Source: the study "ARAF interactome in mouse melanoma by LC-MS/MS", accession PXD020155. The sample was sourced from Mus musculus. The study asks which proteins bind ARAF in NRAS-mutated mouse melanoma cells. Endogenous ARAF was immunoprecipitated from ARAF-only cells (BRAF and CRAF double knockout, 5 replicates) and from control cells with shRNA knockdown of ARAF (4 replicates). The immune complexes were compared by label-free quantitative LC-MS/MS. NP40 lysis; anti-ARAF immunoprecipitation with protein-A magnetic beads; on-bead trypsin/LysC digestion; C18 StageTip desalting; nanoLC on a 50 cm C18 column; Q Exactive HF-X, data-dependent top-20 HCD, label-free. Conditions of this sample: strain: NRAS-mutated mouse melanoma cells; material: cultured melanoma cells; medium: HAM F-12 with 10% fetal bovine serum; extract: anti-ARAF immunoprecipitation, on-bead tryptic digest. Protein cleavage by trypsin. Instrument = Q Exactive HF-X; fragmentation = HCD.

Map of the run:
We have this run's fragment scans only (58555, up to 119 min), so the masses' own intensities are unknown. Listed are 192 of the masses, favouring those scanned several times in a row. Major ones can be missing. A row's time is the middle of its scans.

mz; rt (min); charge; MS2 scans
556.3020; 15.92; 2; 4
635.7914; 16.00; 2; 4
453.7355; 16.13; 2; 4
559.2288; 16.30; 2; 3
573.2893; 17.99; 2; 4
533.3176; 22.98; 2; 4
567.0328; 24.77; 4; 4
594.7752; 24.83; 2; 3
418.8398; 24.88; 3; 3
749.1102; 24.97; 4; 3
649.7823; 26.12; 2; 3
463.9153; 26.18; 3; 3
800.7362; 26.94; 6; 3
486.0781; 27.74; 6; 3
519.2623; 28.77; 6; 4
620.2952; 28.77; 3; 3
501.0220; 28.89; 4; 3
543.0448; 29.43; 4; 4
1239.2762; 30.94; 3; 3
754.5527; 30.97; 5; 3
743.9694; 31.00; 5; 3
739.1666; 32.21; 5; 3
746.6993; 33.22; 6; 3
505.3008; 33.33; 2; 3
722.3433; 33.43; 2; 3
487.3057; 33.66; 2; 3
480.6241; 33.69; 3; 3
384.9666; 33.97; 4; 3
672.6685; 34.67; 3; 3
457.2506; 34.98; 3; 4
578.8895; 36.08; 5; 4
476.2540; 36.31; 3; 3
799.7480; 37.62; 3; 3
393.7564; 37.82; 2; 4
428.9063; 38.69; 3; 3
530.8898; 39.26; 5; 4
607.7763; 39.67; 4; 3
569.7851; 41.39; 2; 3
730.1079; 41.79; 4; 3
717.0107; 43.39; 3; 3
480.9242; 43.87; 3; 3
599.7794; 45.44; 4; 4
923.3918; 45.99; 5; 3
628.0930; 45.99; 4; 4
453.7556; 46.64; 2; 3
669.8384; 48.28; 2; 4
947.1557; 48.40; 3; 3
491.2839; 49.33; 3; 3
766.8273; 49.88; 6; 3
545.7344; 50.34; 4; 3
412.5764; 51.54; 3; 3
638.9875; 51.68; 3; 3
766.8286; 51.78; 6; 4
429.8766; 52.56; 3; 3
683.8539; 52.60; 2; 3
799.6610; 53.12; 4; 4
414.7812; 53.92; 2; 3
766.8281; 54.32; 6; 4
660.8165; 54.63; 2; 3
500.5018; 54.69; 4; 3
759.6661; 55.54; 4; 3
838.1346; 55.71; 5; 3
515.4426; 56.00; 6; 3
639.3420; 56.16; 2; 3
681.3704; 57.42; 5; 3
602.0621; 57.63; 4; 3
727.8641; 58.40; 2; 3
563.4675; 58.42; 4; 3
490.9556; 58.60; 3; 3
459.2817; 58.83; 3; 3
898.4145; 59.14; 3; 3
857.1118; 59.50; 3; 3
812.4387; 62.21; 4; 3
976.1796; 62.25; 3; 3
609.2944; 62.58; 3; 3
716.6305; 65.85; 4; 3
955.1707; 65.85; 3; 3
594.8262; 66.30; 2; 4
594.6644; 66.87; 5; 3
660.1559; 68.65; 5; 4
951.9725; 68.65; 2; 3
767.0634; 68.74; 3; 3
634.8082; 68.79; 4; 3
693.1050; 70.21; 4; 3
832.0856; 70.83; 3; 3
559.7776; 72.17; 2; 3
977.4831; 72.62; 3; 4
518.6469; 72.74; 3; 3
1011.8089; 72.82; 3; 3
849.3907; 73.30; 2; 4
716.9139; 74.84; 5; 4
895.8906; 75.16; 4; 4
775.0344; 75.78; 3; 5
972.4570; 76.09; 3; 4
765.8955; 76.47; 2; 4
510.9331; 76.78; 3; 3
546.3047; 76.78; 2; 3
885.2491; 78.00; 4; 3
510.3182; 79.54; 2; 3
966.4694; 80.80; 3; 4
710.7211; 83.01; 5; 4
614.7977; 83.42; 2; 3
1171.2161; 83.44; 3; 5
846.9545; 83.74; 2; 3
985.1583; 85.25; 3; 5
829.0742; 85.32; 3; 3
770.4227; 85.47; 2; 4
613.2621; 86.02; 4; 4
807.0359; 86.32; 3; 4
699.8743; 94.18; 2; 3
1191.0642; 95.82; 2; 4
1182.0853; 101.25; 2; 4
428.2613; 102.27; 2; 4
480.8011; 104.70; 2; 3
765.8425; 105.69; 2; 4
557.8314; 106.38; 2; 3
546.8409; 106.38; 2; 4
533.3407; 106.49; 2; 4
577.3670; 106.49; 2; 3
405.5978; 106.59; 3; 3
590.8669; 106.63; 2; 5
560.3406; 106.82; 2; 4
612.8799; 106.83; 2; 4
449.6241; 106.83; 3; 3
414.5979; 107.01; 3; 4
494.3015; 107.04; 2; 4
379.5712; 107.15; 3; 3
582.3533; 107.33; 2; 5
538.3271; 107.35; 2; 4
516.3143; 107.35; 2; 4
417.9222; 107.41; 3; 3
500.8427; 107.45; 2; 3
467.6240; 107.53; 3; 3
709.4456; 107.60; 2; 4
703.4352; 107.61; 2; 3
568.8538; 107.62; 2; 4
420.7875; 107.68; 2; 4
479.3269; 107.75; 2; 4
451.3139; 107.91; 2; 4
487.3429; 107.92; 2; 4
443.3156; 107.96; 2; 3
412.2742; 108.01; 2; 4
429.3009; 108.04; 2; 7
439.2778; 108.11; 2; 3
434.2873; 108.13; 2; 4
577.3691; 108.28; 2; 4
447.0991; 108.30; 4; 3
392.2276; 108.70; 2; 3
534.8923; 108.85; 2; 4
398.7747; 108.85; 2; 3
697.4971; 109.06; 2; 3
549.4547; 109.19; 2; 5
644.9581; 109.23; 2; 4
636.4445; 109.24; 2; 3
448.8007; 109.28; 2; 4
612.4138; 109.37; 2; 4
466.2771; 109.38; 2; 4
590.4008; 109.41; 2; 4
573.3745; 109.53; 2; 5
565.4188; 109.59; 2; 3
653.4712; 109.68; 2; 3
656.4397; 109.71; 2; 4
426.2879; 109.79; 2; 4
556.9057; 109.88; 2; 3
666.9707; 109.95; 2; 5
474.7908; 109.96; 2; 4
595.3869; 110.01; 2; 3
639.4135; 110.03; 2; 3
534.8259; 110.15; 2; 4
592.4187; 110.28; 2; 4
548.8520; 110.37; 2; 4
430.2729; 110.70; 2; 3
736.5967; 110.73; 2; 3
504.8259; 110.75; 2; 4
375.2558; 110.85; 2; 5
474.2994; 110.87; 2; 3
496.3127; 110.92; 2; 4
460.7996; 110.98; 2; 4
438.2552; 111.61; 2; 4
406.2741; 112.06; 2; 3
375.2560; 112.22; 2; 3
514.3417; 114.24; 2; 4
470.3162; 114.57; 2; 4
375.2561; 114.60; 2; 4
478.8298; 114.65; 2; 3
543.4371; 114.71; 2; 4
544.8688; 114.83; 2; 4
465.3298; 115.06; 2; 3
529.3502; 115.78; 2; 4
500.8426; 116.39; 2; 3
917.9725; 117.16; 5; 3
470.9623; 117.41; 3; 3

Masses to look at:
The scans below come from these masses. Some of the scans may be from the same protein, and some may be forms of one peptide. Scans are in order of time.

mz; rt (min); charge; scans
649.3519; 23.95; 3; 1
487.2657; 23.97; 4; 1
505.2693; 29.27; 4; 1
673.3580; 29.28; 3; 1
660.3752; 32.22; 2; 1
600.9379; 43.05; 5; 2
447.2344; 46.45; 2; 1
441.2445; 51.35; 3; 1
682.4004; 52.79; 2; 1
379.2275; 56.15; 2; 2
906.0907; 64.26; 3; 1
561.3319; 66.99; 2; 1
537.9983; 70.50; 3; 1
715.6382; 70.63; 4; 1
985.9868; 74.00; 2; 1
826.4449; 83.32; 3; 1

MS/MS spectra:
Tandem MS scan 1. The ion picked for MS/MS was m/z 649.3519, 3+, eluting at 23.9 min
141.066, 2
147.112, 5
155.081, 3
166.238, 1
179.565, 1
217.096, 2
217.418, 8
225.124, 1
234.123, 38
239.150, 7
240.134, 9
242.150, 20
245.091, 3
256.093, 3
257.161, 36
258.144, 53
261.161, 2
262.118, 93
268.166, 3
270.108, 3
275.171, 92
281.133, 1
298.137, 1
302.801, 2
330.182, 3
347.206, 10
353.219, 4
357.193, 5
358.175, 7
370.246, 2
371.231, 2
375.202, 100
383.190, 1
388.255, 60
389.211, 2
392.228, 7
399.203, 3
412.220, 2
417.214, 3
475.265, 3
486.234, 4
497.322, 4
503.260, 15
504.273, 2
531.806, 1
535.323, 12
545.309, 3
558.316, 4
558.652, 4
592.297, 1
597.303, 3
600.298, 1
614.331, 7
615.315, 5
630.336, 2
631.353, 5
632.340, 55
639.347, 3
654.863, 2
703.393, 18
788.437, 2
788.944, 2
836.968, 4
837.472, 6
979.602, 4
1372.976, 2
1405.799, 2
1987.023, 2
What each peak is:
* 147.112 = y1
* 497.322 = y4
* 979.602 = y8
* 654.863 = y11^2
* 1405.799 = y12
* 703.393 = y12^2
* 788.437 = y14^2
* 836.968 = y15^2
* 558.316 = y15^3
* 141.066 = b2-18
* 256.093 = b3-18
* 558.652 = y15^3 13C
* 788.944 = y14^2 13C
* 837.472 = y15^2 13C
Top hit: ASDPGLPAEEPKEKPPRK, 90%
Protein: Multifunctional protein CAD (Cad, B2RQC6)

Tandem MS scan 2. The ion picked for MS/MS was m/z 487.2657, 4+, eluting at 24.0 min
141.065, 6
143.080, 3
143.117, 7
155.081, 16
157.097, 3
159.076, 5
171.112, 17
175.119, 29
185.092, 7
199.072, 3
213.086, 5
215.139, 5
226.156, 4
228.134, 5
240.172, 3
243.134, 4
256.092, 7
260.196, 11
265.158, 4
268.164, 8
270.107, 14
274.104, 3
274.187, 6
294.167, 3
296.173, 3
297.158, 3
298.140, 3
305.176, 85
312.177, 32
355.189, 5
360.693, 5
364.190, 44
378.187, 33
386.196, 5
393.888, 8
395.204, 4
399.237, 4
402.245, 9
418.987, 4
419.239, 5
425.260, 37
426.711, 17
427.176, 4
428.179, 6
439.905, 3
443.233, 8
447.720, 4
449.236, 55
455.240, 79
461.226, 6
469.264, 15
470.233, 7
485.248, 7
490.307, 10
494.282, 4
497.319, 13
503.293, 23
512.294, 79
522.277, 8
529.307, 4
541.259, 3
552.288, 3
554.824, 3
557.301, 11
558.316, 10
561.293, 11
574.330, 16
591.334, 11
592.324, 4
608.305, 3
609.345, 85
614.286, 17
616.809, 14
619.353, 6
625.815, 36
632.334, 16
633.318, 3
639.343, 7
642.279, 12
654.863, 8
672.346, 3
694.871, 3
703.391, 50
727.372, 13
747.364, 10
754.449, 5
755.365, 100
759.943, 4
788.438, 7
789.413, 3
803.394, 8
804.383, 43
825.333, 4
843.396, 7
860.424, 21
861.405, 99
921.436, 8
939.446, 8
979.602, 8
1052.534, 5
The same neutral mass as scan 1, at another charge and at about the same time. Shared peaks include scan 1's y4, y8, y11^2, y12^2, y14^2 and y15^3.
What each peak is:
* 497.319 = y4
* 754.449 = y6
* 979.602 = y8
* 490.307 = y8^2
* 554.824 = y9^2
* 619.353 = y10^2
* 654.863 = y11^2
* 703.391 = y12^2
* 469.264 = y12^3
* 759.943 = y13^2
* 788.438 = y14^2
* 558.316 = y15^3
* 418.987 = y15^4
* 159.076 = b2
* 274.104 = b3
* 428.179 = b5
* 541.259 = b6
* 694.871 = y12-17^2
* 141.065 = b2-18
* 256.092 = b3-18
* 419.239 = y15^4 13C
Top hit: ASDPGLPAEEPKEKPPRK, 90%
Protein: Multifunctional protein CAD (Cad, B2RQC6)

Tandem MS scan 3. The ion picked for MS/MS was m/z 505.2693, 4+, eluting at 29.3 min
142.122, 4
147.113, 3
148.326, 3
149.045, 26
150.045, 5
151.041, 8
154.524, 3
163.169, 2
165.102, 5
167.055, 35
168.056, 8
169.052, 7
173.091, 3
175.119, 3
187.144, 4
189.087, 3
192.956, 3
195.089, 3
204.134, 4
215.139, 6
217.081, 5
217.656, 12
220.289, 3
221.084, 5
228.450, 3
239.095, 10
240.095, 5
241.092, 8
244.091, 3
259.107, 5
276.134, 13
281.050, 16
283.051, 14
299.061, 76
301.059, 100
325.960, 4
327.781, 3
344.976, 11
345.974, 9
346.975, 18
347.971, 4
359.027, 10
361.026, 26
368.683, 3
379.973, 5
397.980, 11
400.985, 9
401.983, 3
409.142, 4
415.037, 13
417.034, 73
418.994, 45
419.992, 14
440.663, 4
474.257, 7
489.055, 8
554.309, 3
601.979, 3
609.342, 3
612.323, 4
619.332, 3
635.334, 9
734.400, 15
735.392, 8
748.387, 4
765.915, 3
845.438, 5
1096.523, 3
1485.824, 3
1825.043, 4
What each peak is:
* 147.113 = y1
* 204.134 = y2
* 619.332 = y6
* 748.387 = y7
* 474.257 = y9^2
* 765.915 = y14^2
* 601.979 = y17^3
* 215.139 = b2
* 187.144 = a2
Top hit: ITDSAGHILYAKEDATKGK, 90%
Protein: Transmembrane emp24 domain-containing protein 10 (Tmed10, Q9D1D4)

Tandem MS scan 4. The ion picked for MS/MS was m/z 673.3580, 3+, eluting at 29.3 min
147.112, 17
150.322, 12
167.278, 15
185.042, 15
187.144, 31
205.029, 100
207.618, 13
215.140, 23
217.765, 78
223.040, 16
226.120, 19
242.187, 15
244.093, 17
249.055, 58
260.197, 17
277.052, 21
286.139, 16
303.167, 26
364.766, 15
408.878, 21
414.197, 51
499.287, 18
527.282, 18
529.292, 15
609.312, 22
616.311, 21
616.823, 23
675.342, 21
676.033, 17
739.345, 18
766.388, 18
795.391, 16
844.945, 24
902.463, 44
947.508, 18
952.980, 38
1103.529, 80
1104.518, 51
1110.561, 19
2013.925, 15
What each peak is:
* 147.112 = y1
* 947.508 = y9
* 1110.561 = y10
* 844.945 = y16^2
* 902.463 = y17^2
* 952.980 = y18^2
* 215.140 = b2
* 795.391 = b8
* 187.144 = a2
Top hit: ITDSAGHILYAKEDATKGK, 90%
Protein: Transmembrane emp24 domain-containing protein 10 (Tmed10, Q9D1D4)

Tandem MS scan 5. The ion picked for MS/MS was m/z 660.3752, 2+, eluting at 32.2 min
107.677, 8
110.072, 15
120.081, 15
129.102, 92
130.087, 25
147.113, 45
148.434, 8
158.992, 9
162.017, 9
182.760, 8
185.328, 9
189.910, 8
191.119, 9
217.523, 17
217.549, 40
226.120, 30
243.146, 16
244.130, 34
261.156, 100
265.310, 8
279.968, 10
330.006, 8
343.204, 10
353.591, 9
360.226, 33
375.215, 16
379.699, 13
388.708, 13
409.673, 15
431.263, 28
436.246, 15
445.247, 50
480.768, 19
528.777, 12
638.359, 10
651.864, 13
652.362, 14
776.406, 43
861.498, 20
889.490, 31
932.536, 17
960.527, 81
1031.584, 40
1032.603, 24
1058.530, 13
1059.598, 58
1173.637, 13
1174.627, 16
What each peak is:
* 147.113 = y1
* 261.156 = y2
* 360.226 = y3
* 431.263 = y4
* 375.215 = b3
* 776.406 = b7
* 388.708 = b7^2
* 889.490 = b8
* 445.247 = b8^2
* 960.527 = b9
* 480.768 = b9^2
* 1059.598 = b10
* 1173.637 = b11
* 129.102 = y1-18
* 130.087 = y1-17
* 243.146 = y2-18
* 244.130 = y2-17
* 379.699 = b7-18^2
* 436.246 = b8-18^2
* 191.119 = a2
* 861.498 = a8
* 932.536 = a9
* 651.864 = parent-17^2
* 120.081 = F immonium
* 652.362 = parent-17^2 13C
Top hit: AFRTATQLAVNK, 99%
Protein: T-complex protein 1 subunit eta (Cct7, P80313)

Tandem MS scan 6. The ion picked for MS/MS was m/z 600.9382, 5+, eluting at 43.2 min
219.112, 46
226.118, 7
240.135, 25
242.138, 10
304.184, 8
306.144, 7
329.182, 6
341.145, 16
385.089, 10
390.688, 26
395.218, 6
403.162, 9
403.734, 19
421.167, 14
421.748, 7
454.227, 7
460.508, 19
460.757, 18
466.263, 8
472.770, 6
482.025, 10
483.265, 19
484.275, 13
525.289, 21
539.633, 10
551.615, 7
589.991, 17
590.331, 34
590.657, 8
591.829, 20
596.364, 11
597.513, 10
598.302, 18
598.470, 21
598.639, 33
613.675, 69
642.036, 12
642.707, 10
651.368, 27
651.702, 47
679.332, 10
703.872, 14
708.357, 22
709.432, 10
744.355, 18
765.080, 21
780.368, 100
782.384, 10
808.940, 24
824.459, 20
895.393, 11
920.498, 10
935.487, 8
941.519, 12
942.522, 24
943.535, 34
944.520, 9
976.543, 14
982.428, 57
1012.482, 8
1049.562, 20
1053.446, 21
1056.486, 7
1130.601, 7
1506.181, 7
What each peak is:
* 483.265 = y4
* 242.138 = y4^2
* 709.432 = y6
* 824.459 = y7
* 1049.562 = y9
* 525.289 = y9^2
* 920.498 = y16^2
* 304.184 = b5^2
* 403.734 = b7^2
* 589.991 = b15^3
* 613.675 = b16^3
* 976.543 = b17^2
* 651.368 = b17^3
* 329.182 = y3-17
* 935.487 = y8-17
* 590.331 = b5-17
* 395.218 = b7-17^2
* 341.145 = internal-PQD
* 454.227 = internal-LPQD
* 484.275 = internal-QLLE
* 651.702 = b17^3 13C
Top hit: RIVTHAQLLEQHRGQALPQDLLHQAK, 90%
Protein: Multifunctional protein CAD (Cad, B2RQC6)

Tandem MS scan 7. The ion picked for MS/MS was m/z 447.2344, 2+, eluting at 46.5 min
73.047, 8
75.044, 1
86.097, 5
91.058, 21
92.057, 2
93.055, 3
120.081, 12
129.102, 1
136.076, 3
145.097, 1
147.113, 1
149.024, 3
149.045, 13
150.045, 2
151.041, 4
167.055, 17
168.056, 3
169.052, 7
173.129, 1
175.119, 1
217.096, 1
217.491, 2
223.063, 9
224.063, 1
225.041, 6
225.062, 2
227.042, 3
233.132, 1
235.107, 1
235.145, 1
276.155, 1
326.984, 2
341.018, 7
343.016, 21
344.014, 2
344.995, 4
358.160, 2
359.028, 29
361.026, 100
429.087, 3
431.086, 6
What each peak is: none
Top hit: no reliable match

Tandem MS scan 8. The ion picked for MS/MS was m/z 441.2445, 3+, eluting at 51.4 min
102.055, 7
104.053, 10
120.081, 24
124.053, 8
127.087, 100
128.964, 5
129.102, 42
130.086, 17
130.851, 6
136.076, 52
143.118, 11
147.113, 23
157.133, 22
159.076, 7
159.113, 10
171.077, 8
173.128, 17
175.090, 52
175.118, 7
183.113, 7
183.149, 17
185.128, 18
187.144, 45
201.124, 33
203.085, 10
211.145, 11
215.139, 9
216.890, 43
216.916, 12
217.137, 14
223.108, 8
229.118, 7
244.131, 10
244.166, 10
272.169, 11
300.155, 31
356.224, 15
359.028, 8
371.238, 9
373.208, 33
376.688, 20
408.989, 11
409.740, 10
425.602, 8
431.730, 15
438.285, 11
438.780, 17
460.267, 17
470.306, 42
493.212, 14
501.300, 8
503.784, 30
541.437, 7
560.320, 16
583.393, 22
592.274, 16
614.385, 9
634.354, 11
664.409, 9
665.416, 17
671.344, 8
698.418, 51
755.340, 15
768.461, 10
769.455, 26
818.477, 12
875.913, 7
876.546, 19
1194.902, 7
What each peak is:
* 147.113 = y1
* 373.208 = y3
* 614.385 = y5
* 818.477 = y7
* 409.740 = y7^2
* 460.267 = y8^2
* 503.784 = y9^2
* 560.320 = y10^2
* 203.085 = b2
* 129.102 = y1-18
* 130.086 = y1-17
* 175.090 = a2
* 102.055 = E immonium
* 104.053 = M immonium
* 120.081 = F immonium
Top hit: AMLSTGFKIPEK, 99%
Protein: Multifunctional protein CAD (Cad, B2RQC6)

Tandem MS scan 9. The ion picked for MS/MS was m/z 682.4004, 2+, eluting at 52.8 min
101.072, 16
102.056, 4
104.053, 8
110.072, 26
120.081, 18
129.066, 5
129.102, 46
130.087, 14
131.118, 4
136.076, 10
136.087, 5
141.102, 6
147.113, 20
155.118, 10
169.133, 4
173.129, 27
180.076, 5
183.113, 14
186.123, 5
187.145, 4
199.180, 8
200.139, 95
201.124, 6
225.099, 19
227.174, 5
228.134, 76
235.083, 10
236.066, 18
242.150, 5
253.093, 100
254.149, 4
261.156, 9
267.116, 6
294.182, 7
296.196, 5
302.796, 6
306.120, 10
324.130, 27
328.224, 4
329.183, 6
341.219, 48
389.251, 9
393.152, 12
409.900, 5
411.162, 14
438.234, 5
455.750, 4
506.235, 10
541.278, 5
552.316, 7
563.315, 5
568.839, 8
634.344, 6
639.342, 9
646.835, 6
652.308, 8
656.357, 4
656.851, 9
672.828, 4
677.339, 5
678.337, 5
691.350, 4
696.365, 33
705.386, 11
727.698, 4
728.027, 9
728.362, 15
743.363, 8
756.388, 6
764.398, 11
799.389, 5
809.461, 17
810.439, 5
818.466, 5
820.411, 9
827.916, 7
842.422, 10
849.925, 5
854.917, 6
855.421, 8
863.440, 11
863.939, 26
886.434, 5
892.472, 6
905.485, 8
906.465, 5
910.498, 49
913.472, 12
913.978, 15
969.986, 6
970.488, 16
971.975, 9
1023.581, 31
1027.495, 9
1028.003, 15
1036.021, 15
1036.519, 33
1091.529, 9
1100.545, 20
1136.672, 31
What each peak is:
* 147.113 = y1
* 261.156 = y2
* 389.251 = y3
* 552.316 = y4
* 639.342 = y5
* 696.365 = y6
* 809.461 = y7
* 910.498 = y8
* 455.750 = y8^2
* 1023.581 = y9
* 1136.672 = y10
* 568.839 = y10^2
* 228.134 = b2
* 341.219 = b3
* 129.102 = y1-18
* 130.087 = y1-17
* 200.139 = a2
* 328.224 = internal-LLT
* 136.076 = Y immonium
Top hit: NILLTIGSYKNK, 99%
Protein: Multifunctional protein CAD (Cad, B2RQC6)

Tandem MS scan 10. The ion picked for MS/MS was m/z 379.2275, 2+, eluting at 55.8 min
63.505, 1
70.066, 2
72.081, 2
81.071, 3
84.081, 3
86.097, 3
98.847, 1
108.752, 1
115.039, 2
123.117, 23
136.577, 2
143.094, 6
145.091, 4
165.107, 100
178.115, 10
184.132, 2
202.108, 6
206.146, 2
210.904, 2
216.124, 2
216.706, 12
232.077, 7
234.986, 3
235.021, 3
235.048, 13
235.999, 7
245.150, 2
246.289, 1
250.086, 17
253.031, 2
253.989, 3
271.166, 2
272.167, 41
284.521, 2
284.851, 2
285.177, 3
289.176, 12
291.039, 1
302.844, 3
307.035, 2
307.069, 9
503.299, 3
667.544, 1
What each peak is: none
Top hit: no peptide assigned

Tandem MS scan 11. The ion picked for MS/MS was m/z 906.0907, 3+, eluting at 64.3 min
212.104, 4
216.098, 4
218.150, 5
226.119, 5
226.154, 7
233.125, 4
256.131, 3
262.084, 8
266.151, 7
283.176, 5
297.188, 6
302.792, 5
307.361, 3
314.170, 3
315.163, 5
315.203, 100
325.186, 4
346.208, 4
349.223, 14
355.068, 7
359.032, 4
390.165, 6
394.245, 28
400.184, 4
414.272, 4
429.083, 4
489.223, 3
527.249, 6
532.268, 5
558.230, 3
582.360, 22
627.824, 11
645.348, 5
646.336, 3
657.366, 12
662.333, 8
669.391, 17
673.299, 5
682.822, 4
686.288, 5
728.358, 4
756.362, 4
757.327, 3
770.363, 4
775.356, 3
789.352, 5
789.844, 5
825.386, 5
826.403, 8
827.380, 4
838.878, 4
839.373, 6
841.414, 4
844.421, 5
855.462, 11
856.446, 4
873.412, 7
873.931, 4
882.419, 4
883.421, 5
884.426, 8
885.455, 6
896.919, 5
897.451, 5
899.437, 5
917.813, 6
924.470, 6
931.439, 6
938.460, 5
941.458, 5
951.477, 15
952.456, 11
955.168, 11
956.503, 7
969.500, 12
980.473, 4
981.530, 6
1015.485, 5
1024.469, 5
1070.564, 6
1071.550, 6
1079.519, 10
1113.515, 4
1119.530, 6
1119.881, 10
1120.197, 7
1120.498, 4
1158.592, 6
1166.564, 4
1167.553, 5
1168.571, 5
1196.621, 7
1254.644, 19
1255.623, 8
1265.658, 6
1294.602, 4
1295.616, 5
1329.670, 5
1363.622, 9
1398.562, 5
What each peak is: none
Top hit: not identified

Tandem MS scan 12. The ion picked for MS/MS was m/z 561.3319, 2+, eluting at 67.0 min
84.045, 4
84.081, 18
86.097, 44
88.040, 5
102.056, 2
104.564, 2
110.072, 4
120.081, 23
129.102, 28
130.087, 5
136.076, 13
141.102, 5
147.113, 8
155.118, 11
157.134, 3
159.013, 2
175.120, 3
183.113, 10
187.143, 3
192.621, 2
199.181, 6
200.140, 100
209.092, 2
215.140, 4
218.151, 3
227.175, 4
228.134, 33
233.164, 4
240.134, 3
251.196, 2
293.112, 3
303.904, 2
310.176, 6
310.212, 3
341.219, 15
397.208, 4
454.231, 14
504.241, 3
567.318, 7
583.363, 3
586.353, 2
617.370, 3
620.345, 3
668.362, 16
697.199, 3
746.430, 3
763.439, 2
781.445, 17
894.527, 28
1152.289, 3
Compared with scan 9, the neutral mass is about 242.14 Da lighter. Shared peaks include scan 9's b2, b3 and y1. Moved by the same mass: that scan's y4 to 310.176 (y2 here), y5 to 397.208 (y3 here), y6 to 454.231 (y4 here), y7 to 567.318 (y5 here), y8 to 668.362 (y6 here).
What each peak is:
* 147.113 = y1
* 310.176 = y2
* 397.208 = y3
* 454.231 = y4
* 567.318 = y5
* 668.362 = y6
* 781.445 = y7
* 894.527 = y8
* 228.134 = b2
* 341.219 = b3
* 129.102 = y1-18
* 130.087 = y1-17
* 763.439 = y7-18
* 200.140 = a2
* 187.143 = internal-LT-28
* 199.181 = internal-IL-28
* 215.140 = internal-LT
* 227.175 = internal-IL
* 84.081 = K-17 immonium
* 86.097 = L/I immonium
* 136.076 = Y immonium
Top hit: NILLTIGSYK, 99%
Protein: Multifunctional protein CAD (Cad, B2RQC6)

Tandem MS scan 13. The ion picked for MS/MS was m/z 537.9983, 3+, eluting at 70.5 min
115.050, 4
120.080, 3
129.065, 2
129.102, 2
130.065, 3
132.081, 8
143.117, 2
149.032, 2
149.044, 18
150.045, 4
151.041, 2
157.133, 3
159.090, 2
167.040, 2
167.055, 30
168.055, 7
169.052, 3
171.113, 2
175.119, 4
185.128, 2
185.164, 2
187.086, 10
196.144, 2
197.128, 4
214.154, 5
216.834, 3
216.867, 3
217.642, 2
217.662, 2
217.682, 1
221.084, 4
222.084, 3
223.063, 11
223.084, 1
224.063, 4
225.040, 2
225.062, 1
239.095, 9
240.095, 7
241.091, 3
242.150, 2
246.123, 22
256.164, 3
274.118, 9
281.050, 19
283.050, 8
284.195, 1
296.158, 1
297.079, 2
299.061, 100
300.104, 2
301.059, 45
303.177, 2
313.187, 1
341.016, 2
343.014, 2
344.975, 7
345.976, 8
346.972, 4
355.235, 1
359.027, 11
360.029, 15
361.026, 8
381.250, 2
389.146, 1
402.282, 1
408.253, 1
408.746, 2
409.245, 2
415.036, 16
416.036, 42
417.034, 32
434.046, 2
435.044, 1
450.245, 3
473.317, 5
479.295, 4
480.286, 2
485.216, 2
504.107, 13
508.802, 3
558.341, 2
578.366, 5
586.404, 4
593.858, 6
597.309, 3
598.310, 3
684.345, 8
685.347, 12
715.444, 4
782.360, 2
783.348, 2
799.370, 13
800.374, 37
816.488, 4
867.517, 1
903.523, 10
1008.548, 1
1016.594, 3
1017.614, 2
What each peak is:
* 402.282 = y3
* 473.317 = y4
* 586.404 = y5
* 715.444 = y6
* 816.488 = y7
* 408.746 = y7^2
* 903.523 = y8
* 1016.594 = y9
* 508.802 = y9^2
* 558.341 = y10^2
* 593.858 = y11^2
* 242.150 = b2
* 313.187 = b3
* 129.102 = y1-18
* 296.158 = b3-17
* 408.253 = b4-18
* 409.245 = b4-17
* 479.295 = b5-18
* 480.286 = b5-17
* 578.366 = b6-18
* 214.154 = a2
Top hit: QIALAVLSTELAVRK, 90%
Protein: Multifunctional protein CAD (Cad, B2RQC6)
Another precursor seems to contribute: SWDSFFQR (2+), giving y1 175.119, b2 274.118, y2 303.177, b3 389.146, y3 450.245, y4 597.309, y5 684.345, y6 799.370

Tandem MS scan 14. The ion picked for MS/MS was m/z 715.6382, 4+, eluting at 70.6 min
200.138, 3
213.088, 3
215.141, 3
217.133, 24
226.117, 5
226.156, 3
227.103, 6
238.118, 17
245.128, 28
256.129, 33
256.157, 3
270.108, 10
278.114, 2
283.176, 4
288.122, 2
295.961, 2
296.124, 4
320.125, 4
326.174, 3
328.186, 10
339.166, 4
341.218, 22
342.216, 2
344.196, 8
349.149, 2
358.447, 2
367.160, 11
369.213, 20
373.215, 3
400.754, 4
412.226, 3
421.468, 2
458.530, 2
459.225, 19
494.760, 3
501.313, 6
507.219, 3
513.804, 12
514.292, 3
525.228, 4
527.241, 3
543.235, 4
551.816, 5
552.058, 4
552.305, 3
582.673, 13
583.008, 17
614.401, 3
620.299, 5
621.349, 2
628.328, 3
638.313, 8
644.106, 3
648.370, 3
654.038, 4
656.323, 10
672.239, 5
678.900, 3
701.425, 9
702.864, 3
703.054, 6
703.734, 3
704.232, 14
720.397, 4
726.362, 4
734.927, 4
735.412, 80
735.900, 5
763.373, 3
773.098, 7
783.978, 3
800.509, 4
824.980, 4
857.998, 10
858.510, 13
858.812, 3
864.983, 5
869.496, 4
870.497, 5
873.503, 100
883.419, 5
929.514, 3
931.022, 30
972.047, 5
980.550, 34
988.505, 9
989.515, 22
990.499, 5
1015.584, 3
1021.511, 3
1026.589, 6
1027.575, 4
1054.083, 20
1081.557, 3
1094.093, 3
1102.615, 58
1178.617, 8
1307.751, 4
What each peak is:
* 373.215 = y3
* 501.313 = y4
* 614.401 = y5
* 701.425 = y6
* 800.509 = y7
* 400.754 = y7^2
* 1026.589 = y9
* 513.804 = y9^2
* 1307.751 = y12
* 824.980 = y15^2
* 873.503 = y16^2
* 582.673 = y16^3
* 931.022 = y17^2
* 980.550 = y18^2
* 654.038 = y18^3
* 1054.083 = y19^2
* 703.054 = y19^3
* 1102.615 = y20^2
* 735.412 = y20^3
* 773.098 = y21^3
* 288.122 = b3
* 543.235 = b6
* 656.323 = b7
* 342.216 = y6-18^2
* 864.983 = y16-17^2
* 972.047 = y18-17^2
* 1094.093 = y20-17^2
* 270.108 = b3-18
* 367.160 = b4-18
* 525.228 = b6-18
* 638.313 = b7-18
* 1021.511 = b20-18^2
* 628.328 = a7
* 213.088 = internal-DP
* 217.133 = internal-PF-28
* 227.103 = internal-EP
* 238.118 = internal-PSA-18
* 245.128 = internal-PF
* 256.129 = internal-PSA
* 344.196 = internal-PFV
* 369.213 = internal-PSAL
* 459.225 = internal-PFVD
* 583.008 = y16^3 13C
Top hit: GTEPSALPFVDPNARPLAPEVSIKTPR, 99%
Protein: Multifunctional protein CAD (Cad, B2RQC6)

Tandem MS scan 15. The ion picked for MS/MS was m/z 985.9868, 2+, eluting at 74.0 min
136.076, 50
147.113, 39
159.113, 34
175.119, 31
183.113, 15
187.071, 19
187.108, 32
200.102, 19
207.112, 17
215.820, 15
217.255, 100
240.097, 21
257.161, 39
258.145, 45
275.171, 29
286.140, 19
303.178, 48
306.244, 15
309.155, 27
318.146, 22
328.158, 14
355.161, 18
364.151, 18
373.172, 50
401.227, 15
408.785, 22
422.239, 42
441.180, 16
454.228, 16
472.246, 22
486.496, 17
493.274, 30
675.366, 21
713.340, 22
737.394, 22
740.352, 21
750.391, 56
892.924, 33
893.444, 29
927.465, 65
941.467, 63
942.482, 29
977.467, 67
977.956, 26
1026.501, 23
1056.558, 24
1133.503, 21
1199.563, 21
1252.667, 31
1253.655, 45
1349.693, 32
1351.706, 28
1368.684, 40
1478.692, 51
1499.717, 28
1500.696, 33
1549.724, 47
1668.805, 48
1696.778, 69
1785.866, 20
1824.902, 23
What each peak is:
* 147.113 = y1
* 275.171 = y2
* 422.239 = y3
* 493.274 = y4
* 1368.684 = y12
* 1499.717 = y13
* 892.924 = y16^2
* 942.482 = y17^2
* 187.108 = b2
* 373.172 = b4
* 472.246 = b5
* 1478.692 = b14
* 1549.724 = b15
* 1696.778 = b16
* 257.161 = y2-18
* 258.145 = y2-17
* 355.161 = b4-18
* 454.228 = b5-18
* 159.113 = a2
* 1668.805 = a16
* 977.467 = parent-17^2
* 286.140 = internal-VGE
* 364.151 = internal-SFE
Top hit: SVGEVMGIGRSFEEAFQK, 99%
Protein: Multifunctional protein CAD (Cad, B2RQC6)

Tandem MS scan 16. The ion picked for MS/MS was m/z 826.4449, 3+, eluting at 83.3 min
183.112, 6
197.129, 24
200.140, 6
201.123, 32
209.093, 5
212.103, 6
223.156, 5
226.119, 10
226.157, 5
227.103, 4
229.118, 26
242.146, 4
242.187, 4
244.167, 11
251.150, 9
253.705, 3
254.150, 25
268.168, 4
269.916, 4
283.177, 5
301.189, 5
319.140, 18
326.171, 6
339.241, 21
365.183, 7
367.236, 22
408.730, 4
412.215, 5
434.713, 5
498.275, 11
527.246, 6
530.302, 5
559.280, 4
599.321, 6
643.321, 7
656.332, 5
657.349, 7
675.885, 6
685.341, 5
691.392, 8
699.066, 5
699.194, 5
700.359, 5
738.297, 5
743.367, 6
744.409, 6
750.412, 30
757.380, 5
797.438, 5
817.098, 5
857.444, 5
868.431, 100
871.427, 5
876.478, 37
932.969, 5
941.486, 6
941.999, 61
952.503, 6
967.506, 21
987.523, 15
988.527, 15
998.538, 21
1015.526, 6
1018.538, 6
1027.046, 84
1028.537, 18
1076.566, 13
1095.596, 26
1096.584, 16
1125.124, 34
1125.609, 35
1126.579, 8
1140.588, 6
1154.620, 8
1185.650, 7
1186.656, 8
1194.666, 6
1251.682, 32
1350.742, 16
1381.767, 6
What each peak is:
* 643.321 = y5
* 868.431 = y7
* 434.713 = y7^2
* 967.506 = y8
* 1095.596 = y9
* 1194.666 = y10
* 1251.682 = y11
* 1350.742 = y12
* 675.885 = y12^2
* 797.438 = y15^2
* 876.478 = y17^2
* 941.999 = y18^2
* 998.538 = y19^2
* 1027.046 = y20^2
* 1076.566 = y21^2
* 1125.124 = y22^2
* 750.412 = y22^3
* 229.118 = b2
* 326.171 = b3
* 1018.538 = y20-17^2
* 201.123 = a2
* 197.129 = internal-PV
* 209.093 = internal-EP-18
* 226.119 = internal-PQ
* 227.103 = internal-EP
* 254.150 = internal-PVG
* 367.236 = internal-PVGL
* 498.275 = internal-PVGLM
* 599.321 = internal-PVGLMT
Top hit: VEPVGLMTGSGVVGVKVPQFSFSR, 99%
Protein: Multifunctional protein CAD (Cad, B2RQC6)

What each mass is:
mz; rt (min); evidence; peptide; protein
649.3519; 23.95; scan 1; ASDPGLPAEEPKEKPPRK; Cad
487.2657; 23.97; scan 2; ASDPGLPAEEPKEKPPRK; Cad
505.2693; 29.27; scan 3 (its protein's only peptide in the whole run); ITDSAGHILYAKEDATKGK; Tmed10 (rests on one peptide)
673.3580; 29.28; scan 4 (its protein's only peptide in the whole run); ITDSAGHILYAKEDATKGK; Tmed10 (rests on one peptide)
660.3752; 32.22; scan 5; AFRTATQLAVNK; Cct7
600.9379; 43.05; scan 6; RIVTHAQLLEQHRGQALPQDLLHQAK; Cad
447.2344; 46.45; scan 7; unlabelled; -
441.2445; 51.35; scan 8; AMLSTGFKIPEK; Cad
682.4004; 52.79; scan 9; NILLTIGSYKNK; Cad
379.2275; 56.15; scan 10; unlabelled; -
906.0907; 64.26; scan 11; unlabelled; -
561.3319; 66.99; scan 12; NILLTIGSYK; Cad
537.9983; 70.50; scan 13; QIALAVLSTELAVRK; Cad
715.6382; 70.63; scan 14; GTEPSALPFVDPNARPLAPEVSIKTPR; Cad
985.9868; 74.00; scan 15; SVGEVMGIGRSFEEAFQK; Cad
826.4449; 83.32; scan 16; VEPVGLMTGSGVVGVKVPQFSFSR; Cad

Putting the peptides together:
- Scans 1, 2, 6, 8, 9, 12, 13, 14, 15 and 16: 9 peptides of Multifunctional protein CAD (Cad, B2RQC6). These scans cover residues 142-168, 761-778, 842-867, 875-889, 1247-1270, 1302-1325 and 1858-1875 of its 2225 residues.